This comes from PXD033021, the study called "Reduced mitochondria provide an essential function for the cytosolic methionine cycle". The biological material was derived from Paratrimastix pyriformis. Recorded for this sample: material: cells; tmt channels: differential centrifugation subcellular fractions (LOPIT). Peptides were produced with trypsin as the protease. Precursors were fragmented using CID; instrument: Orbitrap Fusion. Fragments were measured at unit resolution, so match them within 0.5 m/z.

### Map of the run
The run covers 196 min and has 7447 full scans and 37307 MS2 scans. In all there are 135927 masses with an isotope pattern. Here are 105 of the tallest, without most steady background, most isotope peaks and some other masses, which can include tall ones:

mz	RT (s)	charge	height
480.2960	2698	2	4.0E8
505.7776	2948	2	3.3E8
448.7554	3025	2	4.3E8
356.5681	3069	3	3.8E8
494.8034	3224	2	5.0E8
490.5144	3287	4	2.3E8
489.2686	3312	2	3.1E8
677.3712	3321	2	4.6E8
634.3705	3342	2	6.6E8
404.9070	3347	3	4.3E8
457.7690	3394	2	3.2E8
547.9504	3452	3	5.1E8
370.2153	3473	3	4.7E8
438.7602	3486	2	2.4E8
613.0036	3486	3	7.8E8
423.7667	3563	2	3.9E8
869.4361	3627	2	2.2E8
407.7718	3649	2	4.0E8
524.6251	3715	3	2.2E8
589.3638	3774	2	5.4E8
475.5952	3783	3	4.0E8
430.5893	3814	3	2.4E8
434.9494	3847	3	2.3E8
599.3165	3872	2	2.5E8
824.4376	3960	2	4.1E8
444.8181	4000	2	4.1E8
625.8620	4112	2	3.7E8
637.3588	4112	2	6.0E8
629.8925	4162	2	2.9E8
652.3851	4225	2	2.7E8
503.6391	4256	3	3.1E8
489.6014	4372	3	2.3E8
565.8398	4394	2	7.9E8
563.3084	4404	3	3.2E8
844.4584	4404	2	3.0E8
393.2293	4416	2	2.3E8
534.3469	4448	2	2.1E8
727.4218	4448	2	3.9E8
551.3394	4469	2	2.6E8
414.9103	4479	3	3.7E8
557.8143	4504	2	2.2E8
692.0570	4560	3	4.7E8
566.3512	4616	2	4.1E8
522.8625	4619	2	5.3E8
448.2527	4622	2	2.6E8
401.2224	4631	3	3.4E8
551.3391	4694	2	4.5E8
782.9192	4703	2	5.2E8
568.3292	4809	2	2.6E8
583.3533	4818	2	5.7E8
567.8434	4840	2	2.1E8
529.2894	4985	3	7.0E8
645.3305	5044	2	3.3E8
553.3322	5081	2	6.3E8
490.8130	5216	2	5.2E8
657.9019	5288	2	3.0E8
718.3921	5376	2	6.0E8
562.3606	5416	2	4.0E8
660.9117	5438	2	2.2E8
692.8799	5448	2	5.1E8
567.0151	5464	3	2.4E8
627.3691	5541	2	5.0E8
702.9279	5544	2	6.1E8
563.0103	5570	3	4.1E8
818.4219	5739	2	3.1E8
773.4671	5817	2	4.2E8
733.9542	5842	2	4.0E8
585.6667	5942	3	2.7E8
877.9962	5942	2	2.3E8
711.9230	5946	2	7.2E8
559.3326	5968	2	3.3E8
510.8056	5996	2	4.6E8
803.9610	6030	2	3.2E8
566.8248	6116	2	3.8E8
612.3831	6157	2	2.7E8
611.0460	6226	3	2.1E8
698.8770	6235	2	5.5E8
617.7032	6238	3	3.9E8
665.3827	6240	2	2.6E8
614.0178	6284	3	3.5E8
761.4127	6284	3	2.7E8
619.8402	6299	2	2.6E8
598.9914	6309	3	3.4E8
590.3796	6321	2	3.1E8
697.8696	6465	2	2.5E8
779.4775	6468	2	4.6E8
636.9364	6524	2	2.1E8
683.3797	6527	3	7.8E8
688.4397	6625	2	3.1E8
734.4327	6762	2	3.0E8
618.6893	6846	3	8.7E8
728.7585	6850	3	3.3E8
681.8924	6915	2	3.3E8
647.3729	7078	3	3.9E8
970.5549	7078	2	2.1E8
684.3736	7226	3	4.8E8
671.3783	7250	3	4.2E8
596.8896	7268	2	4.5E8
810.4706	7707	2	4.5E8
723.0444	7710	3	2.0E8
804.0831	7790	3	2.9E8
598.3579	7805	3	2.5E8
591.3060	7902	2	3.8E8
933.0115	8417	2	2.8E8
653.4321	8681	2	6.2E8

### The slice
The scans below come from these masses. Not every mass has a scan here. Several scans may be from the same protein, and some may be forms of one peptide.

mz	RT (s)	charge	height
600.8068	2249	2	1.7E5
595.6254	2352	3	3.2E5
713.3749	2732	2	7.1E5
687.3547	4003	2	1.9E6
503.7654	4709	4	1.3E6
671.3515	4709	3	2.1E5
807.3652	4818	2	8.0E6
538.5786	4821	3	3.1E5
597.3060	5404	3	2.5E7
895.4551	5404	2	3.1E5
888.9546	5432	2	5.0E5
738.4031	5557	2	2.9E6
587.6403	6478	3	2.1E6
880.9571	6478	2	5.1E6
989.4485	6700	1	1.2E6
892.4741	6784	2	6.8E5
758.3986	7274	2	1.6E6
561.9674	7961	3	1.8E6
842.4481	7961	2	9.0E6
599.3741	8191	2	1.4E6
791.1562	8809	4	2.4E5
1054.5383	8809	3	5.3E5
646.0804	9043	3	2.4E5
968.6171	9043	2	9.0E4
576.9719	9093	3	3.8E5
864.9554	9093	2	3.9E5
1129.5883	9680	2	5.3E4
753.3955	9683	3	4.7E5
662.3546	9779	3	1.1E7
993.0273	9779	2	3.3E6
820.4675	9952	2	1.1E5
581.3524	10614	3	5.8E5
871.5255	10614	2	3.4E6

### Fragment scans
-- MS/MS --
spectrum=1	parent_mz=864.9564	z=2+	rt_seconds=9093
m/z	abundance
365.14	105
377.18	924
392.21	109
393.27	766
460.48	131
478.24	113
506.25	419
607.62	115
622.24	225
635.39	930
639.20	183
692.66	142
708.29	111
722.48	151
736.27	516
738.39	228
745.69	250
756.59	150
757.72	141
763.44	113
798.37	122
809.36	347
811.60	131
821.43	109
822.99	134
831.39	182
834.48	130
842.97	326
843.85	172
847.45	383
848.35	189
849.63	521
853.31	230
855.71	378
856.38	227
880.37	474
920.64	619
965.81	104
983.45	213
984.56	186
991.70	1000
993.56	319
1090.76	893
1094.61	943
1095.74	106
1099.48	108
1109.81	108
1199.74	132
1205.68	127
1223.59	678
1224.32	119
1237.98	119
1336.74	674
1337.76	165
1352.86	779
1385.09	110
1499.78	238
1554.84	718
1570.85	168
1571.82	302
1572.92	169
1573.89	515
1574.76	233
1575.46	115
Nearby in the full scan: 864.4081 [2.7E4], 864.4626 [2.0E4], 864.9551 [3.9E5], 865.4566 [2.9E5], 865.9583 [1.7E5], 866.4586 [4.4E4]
Best hit: (tmt)-YLETLAAVFDSDR
Assignment confidence: confident, 99%
Peak identities: 377.18: y3 +SDR | 639.20: y5 +FD | 738.39: y6 +V | 809.36: y7 +A | 880.37: y8 +A | 993.56: y9 +L | 1094.61: y10 +T | 1223.59: y11 +E | 1336.74: y12 +L | 393.27: b1 +(tmt)-Y | 506.25: b2 +L | 635.39: b3 +E | 736.27: b4 +T | 849.63: b5 +L | 920.64: b6 +A | 991.70: b7 +A | 1090.76: b8 +V | 1237.98: b9 +F | 1352.86: b10 +D | 1554.84: b12 +SD | 622.24: y5-NH3 | 1205.68: y11-H2O | 831.39: b5-H2O | 365.14: a1 | 478.24: a2 | 821.43: a5 | 855.71: prec-H2O^2+ | 1095.74: y10 13C | 1337.76: y12 13C

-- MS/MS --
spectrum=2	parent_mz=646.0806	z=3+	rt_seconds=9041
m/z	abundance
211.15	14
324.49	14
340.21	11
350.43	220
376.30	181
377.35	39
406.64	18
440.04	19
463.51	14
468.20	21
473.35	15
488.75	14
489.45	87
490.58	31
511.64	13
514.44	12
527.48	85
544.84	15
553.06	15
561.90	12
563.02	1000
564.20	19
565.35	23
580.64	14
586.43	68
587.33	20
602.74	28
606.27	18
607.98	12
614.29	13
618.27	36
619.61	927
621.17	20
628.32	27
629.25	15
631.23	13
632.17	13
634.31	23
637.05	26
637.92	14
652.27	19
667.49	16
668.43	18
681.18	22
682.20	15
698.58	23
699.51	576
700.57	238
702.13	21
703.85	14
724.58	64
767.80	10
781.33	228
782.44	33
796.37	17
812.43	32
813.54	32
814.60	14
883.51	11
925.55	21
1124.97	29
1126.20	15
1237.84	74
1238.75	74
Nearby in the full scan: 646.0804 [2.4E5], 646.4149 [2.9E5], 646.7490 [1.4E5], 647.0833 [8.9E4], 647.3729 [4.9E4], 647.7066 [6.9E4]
Best hit: (tmt)-SGVLPIEQALPLLK(tmt)
Assignment confidence: confident, 99%
Peak identities: 376.30: y1 +K(tmt) | 489.45: y2 +L | 699.51: y4 +PL | 350.43: y4^2+ | 586.43: b4 | 925.55: b7 +PIE | 527.48: b8^2+ +Q | 563.02: b9^2+ +A | 1237.84: b10 +L | 619.61: b10^2+ | 724.58: b12^2+ +PL | 781.33: b13^2+ +L | 377.35: y1 13C | 490.58: y2 13C | 587.33: b4 13C | 700.57: y4 13C

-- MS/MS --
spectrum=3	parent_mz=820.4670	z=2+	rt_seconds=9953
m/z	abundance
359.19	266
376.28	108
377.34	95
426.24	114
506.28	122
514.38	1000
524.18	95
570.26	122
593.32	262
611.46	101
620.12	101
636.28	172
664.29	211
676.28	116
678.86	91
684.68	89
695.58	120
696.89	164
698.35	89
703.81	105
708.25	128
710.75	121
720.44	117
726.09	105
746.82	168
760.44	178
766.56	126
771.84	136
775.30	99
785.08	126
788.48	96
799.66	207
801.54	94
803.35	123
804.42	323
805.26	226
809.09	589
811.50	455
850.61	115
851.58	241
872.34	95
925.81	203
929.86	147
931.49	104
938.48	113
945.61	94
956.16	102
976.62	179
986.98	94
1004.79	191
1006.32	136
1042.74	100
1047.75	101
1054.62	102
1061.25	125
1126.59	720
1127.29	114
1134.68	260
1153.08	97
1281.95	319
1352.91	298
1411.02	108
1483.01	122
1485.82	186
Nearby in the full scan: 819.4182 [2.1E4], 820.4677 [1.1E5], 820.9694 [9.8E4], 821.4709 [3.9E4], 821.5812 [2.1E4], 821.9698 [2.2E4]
Best hit: (tmt)-EFSAFLSDLLIR
Assignment confidence: confident, 99%
Peak identities: 514.38: y4 | 976.62: y8 | 1047.75: y9 +A | 1134.68: y10 +S | 1281.95: y11 +F | 359.19: b1 +(tmt)-E | 506.28: b2 +F | 593.32: b3 +S | 664.29: b4 +A | 1126.59: b8 | 611.46: y5-H2O

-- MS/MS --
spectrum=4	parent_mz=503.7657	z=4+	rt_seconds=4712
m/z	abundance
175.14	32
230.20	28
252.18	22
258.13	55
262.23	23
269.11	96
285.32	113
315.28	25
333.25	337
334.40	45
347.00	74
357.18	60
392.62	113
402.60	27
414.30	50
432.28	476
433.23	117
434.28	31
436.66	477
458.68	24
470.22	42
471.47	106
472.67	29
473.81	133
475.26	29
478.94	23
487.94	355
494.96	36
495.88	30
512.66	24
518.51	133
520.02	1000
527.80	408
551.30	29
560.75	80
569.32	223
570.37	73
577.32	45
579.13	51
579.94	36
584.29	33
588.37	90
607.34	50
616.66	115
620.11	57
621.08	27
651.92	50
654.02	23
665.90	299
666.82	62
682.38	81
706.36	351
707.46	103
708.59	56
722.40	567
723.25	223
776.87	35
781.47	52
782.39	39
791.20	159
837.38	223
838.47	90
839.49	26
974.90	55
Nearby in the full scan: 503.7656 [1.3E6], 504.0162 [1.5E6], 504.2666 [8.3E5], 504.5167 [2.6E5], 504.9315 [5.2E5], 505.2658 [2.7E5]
Best hit: (tmt)-LAYEMHPC(cam)VIHVASR
Assignment confidence: confident, 99%
Peak identities: 175.14: y1 +R | 262.23: y2 +S | 333.25: y3 +A | 432.28: y4 +V | 569.32: y5 +H | 285.32: y5^2+ | 682.38: y6 +I | 781.47: y7 +V | 471.47: y8^2+ +C(cam) | 520.02: y9^2+ +P | 588.37: y10^2+ +H | 392.62: y10^3+ | 654.02: y11^2+ +M | 436.66: y11^3+ | 414.30: b2 +(tmt)-LA | 577.32: b3 +Y | 706.36: b4 +E | 837.38: b5 +M | 487.94: b6^2+ +H | 616.66: b8^2+ +PC(cam) | 665.90: b9^2+ +V | 722.40: b10^2+ +I | 551.30: y5-H2O | 791.20: b11^2+ or y13-H2O^2+ | 433.23: y4 13C | 570.37: y5 13C | 707.46: b4 13C | 838.47: b5 13C

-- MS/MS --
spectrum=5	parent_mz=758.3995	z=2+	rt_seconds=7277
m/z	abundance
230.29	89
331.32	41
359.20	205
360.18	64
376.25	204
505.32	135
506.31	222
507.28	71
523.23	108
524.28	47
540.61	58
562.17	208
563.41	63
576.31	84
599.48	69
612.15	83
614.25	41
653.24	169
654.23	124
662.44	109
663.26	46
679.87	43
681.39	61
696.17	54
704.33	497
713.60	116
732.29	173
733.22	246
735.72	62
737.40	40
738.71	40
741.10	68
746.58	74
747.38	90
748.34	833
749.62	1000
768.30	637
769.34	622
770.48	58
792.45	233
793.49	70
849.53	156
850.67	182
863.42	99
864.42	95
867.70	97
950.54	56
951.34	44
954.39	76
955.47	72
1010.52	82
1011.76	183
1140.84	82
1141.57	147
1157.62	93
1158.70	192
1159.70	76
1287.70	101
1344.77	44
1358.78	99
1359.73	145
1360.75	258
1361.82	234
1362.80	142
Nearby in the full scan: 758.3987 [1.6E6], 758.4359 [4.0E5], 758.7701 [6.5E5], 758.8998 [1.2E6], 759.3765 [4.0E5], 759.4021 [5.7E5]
Best hit: (tmt)-EFFDWGEK(tmt)
Assignment confidence: confident, 99%
Peak identities: 376.25: y1 +K(tmt) | 505.32: y2 +E | 562.17: y3 +G | 748.34: y4 +W | 863.42: y5 +D | 1010.52: y6 +F | 1157.62: y7 +F | 359.20: b1 +(tmt)-E | 506.31: b2 +F | 653.24: b3 +F | 768.30: b4 +D | 954.39: b5 +W | 331.32: a1 | 749.62: prec-H2O^2+ | 360.18: b1 13C | 507.28: b2 13C

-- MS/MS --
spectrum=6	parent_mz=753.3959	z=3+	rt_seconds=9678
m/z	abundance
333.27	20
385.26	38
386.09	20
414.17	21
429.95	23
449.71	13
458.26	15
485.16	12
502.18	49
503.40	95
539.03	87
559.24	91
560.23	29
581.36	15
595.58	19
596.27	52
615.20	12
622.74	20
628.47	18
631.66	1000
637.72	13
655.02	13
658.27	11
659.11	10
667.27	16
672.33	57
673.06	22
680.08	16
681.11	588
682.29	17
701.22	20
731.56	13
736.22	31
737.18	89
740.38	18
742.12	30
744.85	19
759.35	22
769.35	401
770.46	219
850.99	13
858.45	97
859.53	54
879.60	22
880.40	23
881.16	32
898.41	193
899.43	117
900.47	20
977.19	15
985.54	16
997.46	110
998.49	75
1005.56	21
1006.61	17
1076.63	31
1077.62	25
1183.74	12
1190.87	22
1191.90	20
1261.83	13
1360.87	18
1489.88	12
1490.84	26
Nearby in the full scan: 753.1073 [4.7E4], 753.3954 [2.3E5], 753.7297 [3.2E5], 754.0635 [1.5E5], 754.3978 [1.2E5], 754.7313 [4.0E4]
Best hit: (tmt)-ALVDMVFANAVEPLGPDDR
Assignment confidence: confident, 99%
Peak identities: 502.18: y4 | 559.24: y5 +G | 672.33: y6 +L | 769.35: y7 +P | 385.26: y7^2+ | 898.41: y8 +E | 997.46: y9 +V | 414.17: b2 +(tmt)-AL | 759.35: b5 +VDM | 858.45: b6 +V | 1005.56: b7 +F | 503.40: b7^2+ | 1076.63: b8 +A | 539.03: b8^2+ | 596.27: b9^2+ +N | 631.66: b10^2+ +A | 681.11: b11^2+ +V | 880.40: y8-H2O | 560.23: y5 13C | 770.46: y7 13C | 859.53: b6 13C | 899.43: y8 13C | 998.49: y9 13C | 1077.62: b8 13C

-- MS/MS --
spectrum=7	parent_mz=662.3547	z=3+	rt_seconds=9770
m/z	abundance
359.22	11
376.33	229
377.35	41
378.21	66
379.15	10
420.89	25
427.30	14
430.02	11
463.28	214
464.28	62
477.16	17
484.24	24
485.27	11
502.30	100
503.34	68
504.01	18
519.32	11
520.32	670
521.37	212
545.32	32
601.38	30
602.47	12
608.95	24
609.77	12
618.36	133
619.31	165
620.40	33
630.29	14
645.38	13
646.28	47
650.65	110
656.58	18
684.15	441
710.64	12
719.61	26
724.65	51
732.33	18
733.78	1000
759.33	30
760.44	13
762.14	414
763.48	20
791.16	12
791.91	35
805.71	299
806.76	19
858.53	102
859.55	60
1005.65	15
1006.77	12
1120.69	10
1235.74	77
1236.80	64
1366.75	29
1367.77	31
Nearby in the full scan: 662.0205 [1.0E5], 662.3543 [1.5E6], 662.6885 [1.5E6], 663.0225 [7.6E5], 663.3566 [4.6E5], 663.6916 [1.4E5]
Best hit: (tmt)-EWLTVFDDMVGSK(tmt)
Assignment confidence: confident, 99%
Peak identities: 376.33: y1 +K(tmt) | 463.28: y2 +S | 520.32: y3 +G | 619.31: y4 +V | 545.32: b2 +(tmt)-EW | 759.33: b4 +LT | 858.53: b5 +V | 1235.74: b8 +FDD | 618.36: b8^2+ | 1366.75: b9 +M | 684.15: b9^2+ | 733.78: b10^2+ +V | 762.14: b11^2+ +G | 805.71: b12^2+ +S | 502.30: y3-H2O | 601.38: y4-H2O | 377.35: y1 13C | 464.28: y2 13C | 521.37: y3 13C | 602.47: y4-H2O 13C | 620.40: y4 13C | 760.44: b4 13C | 859.55: b5 13C | 1236.80: b8 13C | 1367.77: b9 13C

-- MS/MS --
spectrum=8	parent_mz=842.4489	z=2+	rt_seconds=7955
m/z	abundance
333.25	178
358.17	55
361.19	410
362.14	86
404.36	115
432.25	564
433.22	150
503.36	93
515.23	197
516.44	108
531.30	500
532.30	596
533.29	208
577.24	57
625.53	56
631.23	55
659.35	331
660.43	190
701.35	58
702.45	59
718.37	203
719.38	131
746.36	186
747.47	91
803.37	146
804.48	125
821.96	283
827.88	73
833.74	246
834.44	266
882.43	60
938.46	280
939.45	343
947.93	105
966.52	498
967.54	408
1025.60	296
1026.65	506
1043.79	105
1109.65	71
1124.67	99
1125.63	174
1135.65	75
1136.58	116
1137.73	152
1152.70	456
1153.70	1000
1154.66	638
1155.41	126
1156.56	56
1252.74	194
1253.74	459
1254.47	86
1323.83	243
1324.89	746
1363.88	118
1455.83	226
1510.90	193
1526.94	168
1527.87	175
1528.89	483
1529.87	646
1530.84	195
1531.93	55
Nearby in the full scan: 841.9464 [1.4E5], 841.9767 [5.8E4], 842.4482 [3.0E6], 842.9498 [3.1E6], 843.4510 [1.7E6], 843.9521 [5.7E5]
Best hit: (tmt)-MAVQSGYWPLFR
Assignment confidence: confident, 99%
Peak identities: 532.30: y4 | 718.37: y5 +W | 938.46: y7 +GY | 1025.60: y8 +S | 1153.70: y9 +Q | 577.24: y9^2+ | 1252.74: y10 +V | 361.19: b1 +(tmt)-M | 432.25: b2 +A | 531.30: b3 +V | 659.35: b4 +Q | 746.36: b5 +S | 803.37: b6 +G | 966.52: b7 +Y | 1152.70: b8 +W | 515.23: y4-NH3 | 701.35: y5-NH3 | 1136.58: y9-NH3 | 333.25: a1 | 404.36: a2 | 503.36: a3 | 631.23: a4 | 833.74: prec-H2O^2+ | 362.14: b1 13C | 433.22: b2 13C | 533.29: y4 13C | 747.47: b5 13C | 1154.66: y9 13C

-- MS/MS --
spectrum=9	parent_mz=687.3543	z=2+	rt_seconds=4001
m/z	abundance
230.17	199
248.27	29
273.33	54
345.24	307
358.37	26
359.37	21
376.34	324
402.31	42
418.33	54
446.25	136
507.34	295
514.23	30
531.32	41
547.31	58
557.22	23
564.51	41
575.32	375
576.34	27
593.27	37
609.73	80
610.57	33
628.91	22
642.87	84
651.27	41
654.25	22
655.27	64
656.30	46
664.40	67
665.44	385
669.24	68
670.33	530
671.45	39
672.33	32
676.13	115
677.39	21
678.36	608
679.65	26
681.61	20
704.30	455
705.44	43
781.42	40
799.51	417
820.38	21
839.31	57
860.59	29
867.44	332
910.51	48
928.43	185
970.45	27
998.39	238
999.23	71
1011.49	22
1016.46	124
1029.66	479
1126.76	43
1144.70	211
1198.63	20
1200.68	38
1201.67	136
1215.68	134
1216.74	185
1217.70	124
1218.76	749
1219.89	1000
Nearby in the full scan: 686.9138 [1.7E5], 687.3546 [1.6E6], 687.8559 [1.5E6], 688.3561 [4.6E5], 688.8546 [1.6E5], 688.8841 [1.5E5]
Best hit: (tmt)-DTEEYMK(tmt)
Assignment confidence: confident, 99%
Peak identities: 376.34: y1 +K(tmt) | 507.34: y2 +M | 670.33: y3 +Y | 799.51: y4 +E | 928.43: y5 +E | 1029.66: y6 +T | 345.24: b1 +(tmt)-D | 446.25: b2 +T | 575.32: b3 +E | 704.30: b4 +E | 867.44: b5 +Y | 998.39: b6 +M | 358.37: y1-H2O | 781.42: y4-H2O | 910.51: y5-H2O | 1011.49: y6-H2O | 557.22: b3-H2O | 418.33: a2 | 547.31: a3 | 970.45: a6 | 678.36: prec-H2O^2+ | 576.34: b3 13C | 671.45: y3 13C | 705.44: b4 13C | 999.23: b6 13C

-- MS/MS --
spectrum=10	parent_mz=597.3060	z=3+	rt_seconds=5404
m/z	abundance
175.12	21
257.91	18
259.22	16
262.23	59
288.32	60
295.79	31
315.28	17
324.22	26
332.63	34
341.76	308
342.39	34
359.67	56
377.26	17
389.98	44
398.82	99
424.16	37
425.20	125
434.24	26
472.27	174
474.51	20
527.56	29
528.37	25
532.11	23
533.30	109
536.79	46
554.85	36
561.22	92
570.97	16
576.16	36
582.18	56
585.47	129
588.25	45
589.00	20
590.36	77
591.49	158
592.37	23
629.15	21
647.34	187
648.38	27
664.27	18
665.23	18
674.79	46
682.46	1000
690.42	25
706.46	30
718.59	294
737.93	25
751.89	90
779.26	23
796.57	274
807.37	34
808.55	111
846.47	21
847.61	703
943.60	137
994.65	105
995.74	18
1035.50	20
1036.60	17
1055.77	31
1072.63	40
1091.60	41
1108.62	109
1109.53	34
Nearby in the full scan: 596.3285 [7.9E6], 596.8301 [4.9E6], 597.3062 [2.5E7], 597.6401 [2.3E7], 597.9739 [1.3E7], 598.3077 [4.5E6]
Best hit: (tmt)-FGVGGAEFNPC(cam)HIR
Assignment confidence: confident, 99%
Peak identities: 175.12: y1 +R | 288.32: y2 +I | 425.20: y3 +H | 585.47: y4 +C(cam) | 682.46: y5 +P | 341.76: y5^2+ | 796.57: y6 +N | 398.82: y6^2+ | 943.60: y7 +F | 1072.63: y8 +E | 536.79: y8^2+ | 434.24: b2 +(tmt)-FG | 533.30: b3 +V | 590.36: b4 +G | 647.34: b5 +G | 718.59: b6 +A | 847.61: b7 +E | 994.65: b8 +F | 1108.62: b9 +N | 554.85: b9^2+ | 751.89: b12^2+ +PC(cam)H | 808.55: b13^2+ +I | 472.27: y7^2+ or y13^3+ | 591.49: prec-H2O^3+ | 648.38: b5 13C | 995.74: b8 13C | 1109.53: b9 13C

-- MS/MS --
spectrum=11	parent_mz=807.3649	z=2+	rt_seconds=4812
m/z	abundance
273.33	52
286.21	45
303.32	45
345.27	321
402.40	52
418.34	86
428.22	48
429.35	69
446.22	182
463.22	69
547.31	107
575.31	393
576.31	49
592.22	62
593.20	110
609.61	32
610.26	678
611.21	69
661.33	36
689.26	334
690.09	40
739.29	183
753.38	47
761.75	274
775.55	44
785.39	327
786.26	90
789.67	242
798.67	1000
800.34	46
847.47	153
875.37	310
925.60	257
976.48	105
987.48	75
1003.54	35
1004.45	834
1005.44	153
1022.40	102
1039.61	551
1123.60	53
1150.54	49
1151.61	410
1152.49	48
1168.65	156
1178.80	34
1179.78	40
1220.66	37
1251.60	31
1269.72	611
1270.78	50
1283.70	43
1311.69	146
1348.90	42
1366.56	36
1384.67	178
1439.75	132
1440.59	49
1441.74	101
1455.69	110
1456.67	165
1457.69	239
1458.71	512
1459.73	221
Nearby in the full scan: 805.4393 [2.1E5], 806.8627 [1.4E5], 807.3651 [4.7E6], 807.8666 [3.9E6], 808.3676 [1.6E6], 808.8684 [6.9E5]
Best hit: (tmt)-DTENWEFC(cam)QR
Assignment confidence: confident, 99%
Peak identities: 303.32: y2 +QR | 463.22: y3 +C(cam) | 610.26: y4 +F | 739.29: y5 +E | 925.60: y6 +W | 1039.61: y7 +N | 1168.65: y8 +E | 1269.72: y9 +T | 345.27: b1 +(tmt)-D | 446.22: b2 +T | 575.31: b3 +E | 689.26: b4 +N | 875.37: b5 +W | 1004.45: b6 +E | 1151.61: b7 +F | 1311.69: b8 +C(cam) | 1439.75: b9 +Q | 286.21: y2-NH3 | 592.22: y4-H2O | 593.20: y4-NH3 | 1022.40: y7-NH3 | 1150.54: y8-H2O | 1251.60: y9-H2O | 428.22: b2-H2O | 987.48: b6-NH3 | 418.34: a2 | 547.31: a3 | 661.33: a4 | 847.47: a5 | 976.48: a6 | 1123.60: a7 | 1283.70: a8 | 798.67: prec-H2O^2+ | 576.31: b3 13C | 611.21: y4 13C | 690.09: b4 13C | 1005.44: b6 13C | 1152.49: b7 13C | 1270.78: y9 13C | 1440.59: b9 13C

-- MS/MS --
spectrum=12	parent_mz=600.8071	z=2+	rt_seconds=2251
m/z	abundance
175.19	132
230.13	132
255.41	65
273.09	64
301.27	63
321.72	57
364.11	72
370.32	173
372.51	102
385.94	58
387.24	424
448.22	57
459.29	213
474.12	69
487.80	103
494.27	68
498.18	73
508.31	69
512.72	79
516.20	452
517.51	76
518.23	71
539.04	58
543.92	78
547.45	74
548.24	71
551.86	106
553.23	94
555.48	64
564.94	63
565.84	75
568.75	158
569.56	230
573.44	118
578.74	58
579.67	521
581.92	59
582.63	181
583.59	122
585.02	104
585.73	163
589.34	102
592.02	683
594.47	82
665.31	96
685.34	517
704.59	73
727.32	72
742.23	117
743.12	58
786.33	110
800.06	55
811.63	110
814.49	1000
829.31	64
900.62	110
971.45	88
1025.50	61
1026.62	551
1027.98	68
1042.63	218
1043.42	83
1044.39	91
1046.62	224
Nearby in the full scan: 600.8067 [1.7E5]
Best hit: (tmt)-AASPEEPDR
Assignment confidence: confident, 99%
Peak identities: 175.19: y1 +R | 387.24: y3 +PD | 516.20: y4 +E | 742.23: y6 +PE | 829.31: y7 +S | 900.62: y8 +A | 301.27: b1 +(tmt)-A | 459.29: b3 +AS | 685.34: b5 +PE | 814.49: b6 +E | 1026.62: b8 +PD | 370.32: y3-NH3 | 498.18: y4-H2O | 592.02: prec-H2O^2+ | 743.12: y6 13C

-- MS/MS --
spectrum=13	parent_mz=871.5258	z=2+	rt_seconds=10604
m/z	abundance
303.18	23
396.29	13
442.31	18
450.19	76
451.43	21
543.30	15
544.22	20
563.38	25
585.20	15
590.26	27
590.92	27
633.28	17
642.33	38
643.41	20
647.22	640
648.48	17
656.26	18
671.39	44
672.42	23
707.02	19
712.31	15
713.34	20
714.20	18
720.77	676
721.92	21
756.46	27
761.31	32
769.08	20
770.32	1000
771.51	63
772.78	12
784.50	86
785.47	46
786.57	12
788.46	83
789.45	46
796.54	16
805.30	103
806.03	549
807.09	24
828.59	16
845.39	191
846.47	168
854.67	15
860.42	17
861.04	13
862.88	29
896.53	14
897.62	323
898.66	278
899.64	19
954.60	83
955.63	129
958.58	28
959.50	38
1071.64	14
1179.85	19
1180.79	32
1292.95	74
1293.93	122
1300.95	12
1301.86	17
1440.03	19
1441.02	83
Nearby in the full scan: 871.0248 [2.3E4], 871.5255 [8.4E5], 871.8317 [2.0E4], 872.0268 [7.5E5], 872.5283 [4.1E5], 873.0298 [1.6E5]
Best hit: (tmt)-LVTQLLGPQIFVAN
Assignment confidence: confident, 99%
Peak identities: 303.18: y3 +VAN | 450.19: y4 +F | 563.38: y5 +I | 788.46: y7 +PQ | 845.39: y8 +G | 958.58: y9 +L | 442.31: b2 +(tmt)-LV | 671.39: b4 +TQ | 784.50: b5 +L | 897.62: b6 +L | 954.60: b7 +G | 1292.95: b10 +PQI | 756.46: a5 | 672.42: b4 13C | 785.47: b5 13C | 789.45: y7 13C

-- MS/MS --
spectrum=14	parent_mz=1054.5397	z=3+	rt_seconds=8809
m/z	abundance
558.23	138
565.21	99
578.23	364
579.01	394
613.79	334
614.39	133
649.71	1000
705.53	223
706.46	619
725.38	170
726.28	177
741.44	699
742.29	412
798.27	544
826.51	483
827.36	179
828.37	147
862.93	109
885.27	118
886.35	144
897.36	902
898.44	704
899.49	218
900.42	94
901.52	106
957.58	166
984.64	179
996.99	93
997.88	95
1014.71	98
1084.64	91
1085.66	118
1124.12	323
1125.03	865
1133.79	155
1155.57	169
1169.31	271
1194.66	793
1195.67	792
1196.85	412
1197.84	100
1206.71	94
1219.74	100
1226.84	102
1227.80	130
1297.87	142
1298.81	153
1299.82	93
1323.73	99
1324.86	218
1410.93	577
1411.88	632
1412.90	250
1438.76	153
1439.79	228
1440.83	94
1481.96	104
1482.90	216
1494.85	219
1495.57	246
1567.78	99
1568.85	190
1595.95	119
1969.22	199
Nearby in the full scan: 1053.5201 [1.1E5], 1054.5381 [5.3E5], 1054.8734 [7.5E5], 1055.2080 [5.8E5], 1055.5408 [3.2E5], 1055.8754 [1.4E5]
Best hit: (tmt)-ALDDLQAQAAAIAIEDEPTVATC(cam)YQVR
Assignment confidence: confident, 99%
Peak identities: 565.21: y4 | 725.38: y5 +C(cam) | 826.51: y6 +T | 897.36: y7 +A | 1194.66: y10 +PTV | 1323.73: y11 +E | 1438.76: y12 +D | 1567.78: y13 +E | 1084.64: b8 | 1155.57: b9 +A | 1226.84: b10 +A | 1297.87: b11 +A | 649.71: b11^2+ | 1410.93: b12 +I | 1481.96: b13 +A | 741.44: b13^2+ | 798.27: b14^2+ +I | 862.93: b15^2+ +E | 984.64: b17^2+ +DE | 1124.12: b20-H2O^2+ | 827.36: y6 13C | 1411.88: b12 13C

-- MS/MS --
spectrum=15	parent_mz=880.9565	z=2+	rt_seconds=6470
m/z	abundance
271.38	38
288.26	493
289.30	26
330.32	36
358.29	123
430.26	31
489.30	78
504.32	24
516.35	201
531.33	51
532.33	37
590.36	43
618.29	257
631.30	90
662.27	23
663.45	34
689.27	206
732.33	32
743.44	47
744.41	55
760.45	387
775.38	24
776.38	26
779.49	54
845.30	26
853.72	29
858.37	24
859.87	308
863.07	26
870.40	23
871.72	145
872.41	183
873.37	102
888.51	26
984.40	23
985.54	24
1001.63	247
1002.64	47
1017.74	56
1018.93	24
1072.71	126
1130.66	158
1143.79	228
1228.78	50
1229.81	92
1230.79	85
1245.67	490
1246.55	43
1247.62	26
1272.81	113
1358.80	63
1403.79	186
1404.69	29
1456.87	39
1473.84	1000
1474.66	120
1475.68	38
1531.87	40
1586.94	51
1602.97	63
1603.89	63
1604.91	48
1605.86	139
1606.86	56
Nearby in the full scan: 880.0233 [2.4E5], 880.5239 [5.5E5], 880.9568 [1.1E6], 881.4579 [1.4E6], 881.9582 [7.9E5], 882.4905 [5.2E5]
Best hit: (tmt)-QMEAALQEDIDLR
Assignment confidence: confident, 99%
Peak identities: 288.26: y2 +LR | 516.35: y4 +ID | 631.30: y5 +D | 888.51: y7 +QE | 1072.71: y9 +AL | 1143.79: y10 +A | 1272.81: y11 +E | 1403.79: y12 +M | 358.29: b1 +(tmt)-Q | 489.30: b2 +M | 618.29: b3 +E | 689.27: b4 +A | 1130.66: b8 | 1245.67: b9 +D | 1358.80: b10 +I | 1473.84: b11 +D | 1586.94: b12 +L | 870.40: y7-H2O | 1228.78: b9-NH3 | 1456.87: b11-NH3 | 330.32: a1 | 590.36: a3 | 760.45: y6 or b5 | 1001.63: y8 or b7 | 1246.55: b9 13C | 1404.69: y12 13C | 1474.66: b11 13C

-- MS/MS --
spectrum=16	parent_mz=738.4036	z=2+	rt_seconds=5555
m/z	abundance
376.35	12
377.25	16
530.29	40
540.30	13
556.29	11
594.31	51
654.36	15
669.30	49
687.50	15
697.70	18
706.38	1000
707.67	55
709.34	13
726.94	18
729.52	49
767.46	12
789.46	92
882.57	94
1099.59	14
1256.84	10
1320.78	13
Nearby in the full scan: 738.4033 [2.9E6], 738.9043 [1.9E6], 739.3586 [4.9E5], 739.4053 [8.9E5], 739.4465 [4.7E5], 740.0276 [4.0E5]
Best hit: (tmt)-FYNIDAM(ox)K(tmt)
Assignment confidence: fairly confident, 90%
Peak identities: 376.35: y1 +K(tmt) | 594.31: y3 +AM(ox) | 377.25: b1 +(tmt)-F | 540.30: b2 +Y | 654.36: b3 +N | 767.46: b4 +I | 882.57: b5 +D | 729.52: prec-H2O^2+

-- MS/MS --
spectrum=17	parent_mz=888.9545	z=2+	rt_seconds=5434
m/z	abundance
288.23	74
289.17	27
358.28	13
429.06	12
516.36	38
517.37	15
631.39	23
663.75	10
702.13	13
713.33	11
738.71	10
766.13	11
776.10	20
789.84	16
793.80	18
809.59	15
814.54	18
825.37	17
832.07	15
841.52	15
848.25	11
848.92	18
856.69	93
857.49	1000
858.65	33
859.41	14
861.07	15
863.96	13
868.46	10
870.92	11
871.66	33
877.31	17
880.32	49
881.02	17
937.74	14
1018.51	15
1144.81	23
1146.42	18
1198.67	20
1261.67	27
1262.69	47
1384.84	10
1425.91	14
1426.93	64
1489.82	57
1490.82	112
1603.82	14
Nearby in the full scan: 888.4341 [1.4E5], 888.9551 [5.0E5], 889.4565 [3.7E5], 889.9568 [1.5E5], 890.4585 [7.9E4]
Relative to scan 15, this peptide measures about 16.00 Da heavier. Shared peaks include that scan's y2, y4 and y5. Moved by the same mass: that scan's b9 to 1261.67, b11 to 1489.82.
Best hit: (tmt)-QM(ox)EAALQEDIDLR
Assignment confidence: fairly confident, 90%
Peak identities: 288.23: y2 +LR | 516.36: y4 +ID | 631.39: y5 +D | 1261.67: b9 | 1489.82: b11 +ID | 517.37: y4 13C

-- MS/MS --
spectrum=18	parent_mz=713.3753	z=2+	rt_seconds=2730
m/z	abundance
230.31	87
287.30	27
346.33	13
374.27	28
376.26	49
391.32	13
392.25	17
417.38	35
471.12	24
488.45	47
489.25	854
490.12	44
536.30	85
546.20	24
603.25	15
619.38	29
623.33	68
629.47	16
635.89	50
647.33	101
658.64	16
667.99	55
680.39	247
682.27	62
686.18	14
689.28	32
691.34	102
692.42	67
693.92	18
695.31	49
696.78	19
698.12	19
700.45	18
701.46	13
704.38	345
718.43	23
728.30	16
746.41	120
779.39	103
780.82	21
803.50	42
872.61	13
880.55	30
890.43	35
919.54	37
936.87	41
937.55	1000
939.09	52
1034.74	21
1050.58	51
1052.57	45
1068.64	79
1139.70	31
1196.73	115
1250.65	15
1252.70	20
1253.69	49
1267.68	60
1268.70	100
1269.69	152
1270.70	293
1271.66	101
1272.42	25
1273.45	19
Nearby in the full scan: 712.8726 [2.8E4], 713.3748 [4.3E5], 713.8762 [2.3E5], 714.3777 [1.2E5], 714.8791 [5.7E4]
Best hit: (tmt)-GSDGTVGSC(cam)K(tmt)
Assignment confidence: confident, 99%
Peak identities: 376.26: y1 +K(tmt) | 536.30: y2 +C(cam) | 623.33: y3 +S | 680.39: y4 +G | 779.39: y5 +V | 880.55: y6 +T | 937.55: y7 +G | 1052.57: y8 +D | 1139.70: y9 +S | 287.30: b1 +(tmt)-G | 374.27: b2 +S | 489.25: b3 +D | 546.20: b4 +G | 647.33: b5 +T | 746.41: b6 +V | 803.50: b7 +G | 890.43: b8 +S | 1050.58: b9 +C(cam) | 919.54: y7-H2O | 471.12: b3-H2O | 619.38: a5 | 718.43: a6 | 704.38: prec-H2O^2+ | 490.12: b3 13C

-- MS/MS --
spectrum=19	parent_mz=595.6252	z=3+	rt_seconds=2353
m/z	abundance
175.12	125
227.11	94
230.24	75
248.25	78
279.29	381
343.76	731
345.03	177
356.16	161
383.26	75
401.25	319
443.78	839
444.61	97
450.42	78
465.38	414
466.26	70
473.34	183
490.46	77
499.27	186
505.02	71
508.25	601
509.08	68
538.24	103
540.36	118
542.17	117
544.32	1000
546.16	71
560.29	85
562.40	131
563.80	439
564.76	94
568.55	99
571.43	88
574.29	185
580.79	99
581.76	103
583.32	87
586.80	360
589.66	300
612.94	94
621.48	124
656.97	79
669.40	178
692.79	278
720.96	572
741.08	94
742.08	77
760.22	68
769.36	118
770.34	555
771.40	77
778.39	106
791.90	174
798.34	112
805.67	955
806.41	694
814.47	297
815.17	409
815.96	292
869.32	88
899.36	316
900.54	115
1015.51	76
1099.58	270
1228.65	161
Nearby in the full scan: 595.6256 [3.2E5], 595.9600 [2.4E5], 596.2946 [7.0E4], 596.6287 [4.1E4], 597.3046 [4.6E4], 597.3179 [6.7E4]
Best hit: (tmt)-DGAAPEEAEERPER
Assignment confidence: confident, 99%
Peak identities: 175.12: y1 +R | 401.25: y3 +PE | 279.29: y4^2+ +R | 343.76: y5^2+ +E | 815.17: y6 +E | 443.78: y7^2+ +A | 1015.51: y8 +E | 508.25: y8^2+ | 621.48: y10^2+ +PE | 656.97: y11^2+ +A | 720.96: y13^2+ +GA | 345.03: b1 +(tmt)-D | 473.34: b3 +GA | 544.32: b4 +A | 770.34: b6 +PE | 899.36: b7 +E | 450.42: b7^2+ | 1099.58: b9 +AE | 1228.65: b10 +E | 805.67: b13^2+ +RPE | 383.26: y3-H2O | 540.36: y4-NH3 | 669.40: y5-NH3 | 798.34: y6-NH3 | 499.27: y8-H2O^2+ | 692.79: b11^2+ or y12^2+ | 589.66: prec-H2O^3+ | 771.40: b6 13C | 900.54: b7 13C

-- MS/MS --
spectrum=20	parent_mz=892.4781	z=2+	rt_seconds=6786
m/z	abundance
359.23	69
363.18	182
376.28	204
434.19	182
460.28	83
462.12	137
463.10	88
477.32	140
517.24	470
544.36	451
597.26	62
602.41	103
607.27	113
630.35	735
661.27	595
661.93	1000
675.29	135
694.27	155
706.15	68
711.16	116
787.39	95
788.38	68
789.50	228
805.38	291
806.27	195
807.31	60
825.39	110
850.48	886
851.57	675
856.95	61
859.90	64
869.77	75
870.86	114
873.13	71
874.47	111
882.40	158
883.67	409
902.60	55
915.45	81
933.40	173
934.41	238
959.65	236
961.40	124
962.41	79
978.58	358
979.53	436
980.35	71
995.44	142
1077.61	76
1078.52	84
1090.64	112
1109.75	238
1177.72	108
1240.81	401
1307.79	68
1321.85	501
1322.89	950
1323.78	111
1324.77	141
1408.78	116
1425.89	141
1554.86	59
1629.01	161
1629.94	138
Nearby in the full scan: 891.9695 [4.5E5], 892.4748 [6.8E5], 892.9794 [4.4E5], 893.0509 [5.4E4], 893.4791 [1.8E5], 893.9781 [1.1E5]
Best hit: (tmt)-ETFSMGLNMPAK(tmt)
Assignment confidence: confident, 99%
Peak identities: 376.28: y1 +K(tmt) | 544.36: y3 +PA | 789.50: y5 +NM | 902.60: y6 +L | 959.65: y7 +G | 1090.64: y8 +M | 1177.72: y9 +S | 1324.77: y10 +F | 1425.89: y11 +T | 359.23: b1 +(tmt)-E | 460.28: b2 +T | 607.27: b3 +F | 694.27: b4 +S | 825.39: b5 +M | 882.40: b6 +G | 995.44: b7 +L | 1240.81: b9 +NM | 1307.79: y10-NH3 | 1408.78: b11 or y11-NH3 | 883.67: prec-H2O^2+

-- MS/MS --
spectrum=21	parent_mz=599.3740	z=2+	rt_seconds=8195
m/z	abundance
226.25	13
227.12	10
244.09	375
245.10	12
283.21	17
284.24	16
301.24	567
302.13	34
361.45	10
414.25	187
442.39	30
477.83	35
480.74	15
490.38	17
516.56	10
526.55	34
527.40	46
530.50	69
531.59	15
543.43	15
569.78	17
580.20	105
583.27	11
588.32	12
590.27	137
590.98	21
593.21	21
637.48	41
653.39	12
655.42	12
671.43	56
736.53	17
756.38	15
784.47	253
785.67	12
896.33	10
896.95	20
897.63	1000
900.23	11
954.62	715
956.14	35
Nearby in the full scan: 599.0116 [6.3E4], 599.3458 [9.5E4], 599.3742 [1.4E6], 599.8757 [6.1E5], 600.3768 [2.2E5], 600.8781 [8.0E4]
Compared with scan 13, the neutral mass is about 544.30 Da lighter. The peaks in common include that scan's b2, b4, b5, b6 and b7. Shifted by that mass: scan 13's y7 to 244.09 (y2 here), y8 to 301.24 (y3 here), y9 to 414.25 (y4 here).
Best hit: (tmt)-LVTQLLGPQ
Assignment confidence: confident, 99%
Peak identities: 244.09: y2 +PQ | 301.24: y3 +G | 414.25: y4 +L | 527.40: y5 +L | 442.39: b2 +(tmt)-LV | 671.43: b4 +TQ | 784.47: b5 +L | 897.63: b6 +L | 954.62: b7 +G | 637.48: y6-H2O | 590.27: prec-H2O^2+

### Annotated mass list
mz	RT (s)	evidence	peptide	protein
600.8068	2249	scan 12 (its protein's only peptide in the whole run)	(tmt)-AASPEEPDR	Uncharacterized protein (A0ABQ8UDB9) (rests on one peptide)
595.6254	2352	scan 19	(tmt)-DGAAPEEAEERPER	Cobalamin biosynthesis protein CobT (A0ABQ8UVF1)
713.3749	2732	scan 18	(tmt)-GSDGTVGSC(cam)K(tmt)	Pyruvate:ferredoxin oxidoreductase (A0ABQ8UEB4)
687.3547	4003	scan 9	(tmt)-DTEEYMK(tmt)	ATP-dependent RNA helicase DOB1 (A0ABQ8UNS2)
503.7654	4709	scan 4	(tmt)-LAYEMHPC(cam)VIHVASR	Pyruvate:ferredoxin oxidoreductase (A0ABQ8UEB4)
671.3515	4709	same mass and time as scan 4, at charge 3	(tmt)-LAYEMHPC(cam)VIHVASR	Pyruvate:ferredoxin oxidoreductase (A0ABQ8UEB4)
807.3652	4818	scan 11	(tmt)-DTENWEFC(cam)QR	Pyruvate:ferredoxin oxidoreductase (A0ABQ8UEB4)
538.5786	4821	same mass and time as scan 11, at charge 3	(tmt)-DTENWEFC(cam)QR	Pyruvate:ferredoxin oxidoreductase (A0ABQ8UEB4)
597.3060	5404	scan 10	(tmt)-FGVGGAEFNPC(cam)HIR	Pyruvate:ferredoxin oxidoreductase (A0ABQ8UEB4)
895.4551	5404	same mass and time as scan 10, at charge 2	(tmt)-FGVGGAEFNPC(cam)HIR	Pyruvate:ferredoxin oxidoreductase (A0ABQ8UEB4)
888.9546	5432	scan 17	(tmt)-QM(ox)EAALQEDIDLR	Pyruvate:ferredoxin oxidoreductase (A0ABQ8UEB4)
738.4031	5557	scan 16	(tmt)-FYNIDAM(ox)K(tmt)	Pyruvate:ferredoxin oxidoreductase (A0ABQ8UEB4)
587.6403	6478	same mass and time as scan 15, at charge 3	(tmt)-QMEAALQEDIDLR	Pyruvate:ferredoxin oxidoreductase (A0ABQ8UEB4)
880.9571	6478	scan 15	(tmt)-QMEAALQEDIDLR	Pyruvate:ferredoxin oxidoreductase (A0ABQ8UEB4)
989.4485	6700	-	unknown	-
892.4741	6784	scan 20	(tmt)-ETFSMGLNMPAK(tmt)	ATP-dependent RNA helicase DOB1 (A0ABQ8UNS2)
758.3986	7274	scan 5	(tmt)-EFFDWGEK(tmt)	Cobalamin biosynthesis protein CobT (A0ABQ8UVF1)
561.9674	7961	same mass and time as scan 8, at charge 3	(tmt)-MAVQSGYWPLFR	Pyruvate:ferredoxin oxidoreductase (A0ABQ8UEB4)
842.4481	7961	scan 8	(tmt)-MAVQSGYWPLFR	Pyruvate:ferredoxin oxidoreductase (A0ABQ8UEB4)
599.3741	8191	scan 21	(tmt)-LVTQLLGPQ	Pyruvate:ferredoxin oxidoreductase (A0ABQ8UEB4)
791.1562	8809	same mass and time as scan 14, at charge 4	(tmt)-ALDDLQAQAAAIAIEDEPTVATC(cam)YQVR	ATP-dependent RNA helicase DOB1 (A0ABQ8UNS2)
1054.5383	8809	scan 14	(tmt)-ALDDLQAQAAAIAIEDEPTVATC(cam)YQVR	ATP-dependent RNA helicase DOB1 (A0ABQ8UNS2)
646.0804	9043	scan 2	(tmt)-SGVLPIEQALPLLK(tmt)	Pyruvate:ferredoxin oxidoreductase (A0ABQ8UEB4)
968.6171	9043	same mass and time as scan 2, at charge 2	(tmt)-SGVLPIEQALPLLK(tmt)	Pyruvate:ferredoxin oxidoreductase (A0ABQ8UEB4)
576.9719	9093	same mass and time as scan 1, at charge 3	(tmt)-YLETLAAVFDSDR	Pyruvate:ferredoxin oxidoreductase (A0ABQ8UEB4)
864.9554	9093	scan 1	(tmt)-YLETLAAVFDSDR	Pyruvate:ferredoxin oxidoreductase (A0ABQ8UEB4)
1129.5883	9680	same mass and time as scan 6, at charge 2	(tmt)-ALVDMVFANAVEPLGPDDR	ATP-dependent RNA helicase DOB1 (A0ABQ8UNS2)
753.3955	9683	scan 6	(tmt)-ALVDMVFANAVEPLGPDDR	ATP-dependent RNA helicase DOB1 (A0ABQ8UNS2)
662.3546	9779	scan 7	(tmt)-EWLTVFDDMVGSK(tmt)	Pyruvate:ferredoxin oxidoreductase (A0ABQ8UEB4)
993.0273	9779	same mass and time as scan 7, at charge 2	(tmt)-EWLTVFDDMVGSK(tmt)	Pyruvate:ferredoxin oxidoreductase (A0ABQ8UEB4)
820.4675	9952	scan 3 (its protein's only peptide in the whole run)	(tmt)-EFSAFLSDLLIR	MYND-type domain-containing protein (A0ABQ8UVL0) (rests on one peptide)
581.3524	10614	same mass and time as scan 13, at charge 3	(tmt)-LVTQLLGPQIFVAN	Pyruvate:ferredoxin oxidoreductase (A0ABQ8UEB4)
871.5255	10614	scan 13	(tmt)-LVTQLLGPQIFVAN	Pyruvate:ferredoxin oxidoreductase (A0ABQ8UEB4)

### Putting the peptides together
- Scans 1, 2, 4, 7, 8, 10, 11, 13, 15, 16, 17, 18 and 21: 12 peptides of Pyruvate:ferredoxin oxidoreductase (PAPYR_7937, A0ABQ8UEB4). These scans cover residues 102-116, 376-388, 399-412, 473-482, 588-595, 618-631, 825-834, 875-888, 934-946, 1114-1125 and 1187-1199 of its 1274 residues.
- Scans 5 and 19: 2 peptides of Cobalamin biosynthesis protein CobT (PAPYR_335, A0ABQ8UVF1). These scans cover residues 790-797 and 1387-1400 of its 1450 residues.
- Scans 6, 9, 14 and 20: 4 peptides of ATP-dependent RNA helicase DOB1 (PAPYR_3085, A0ABQ8UNS2). These scans cover residues 373-391, 442-453, 601-627 and 1103-1109 of its 1206 residues.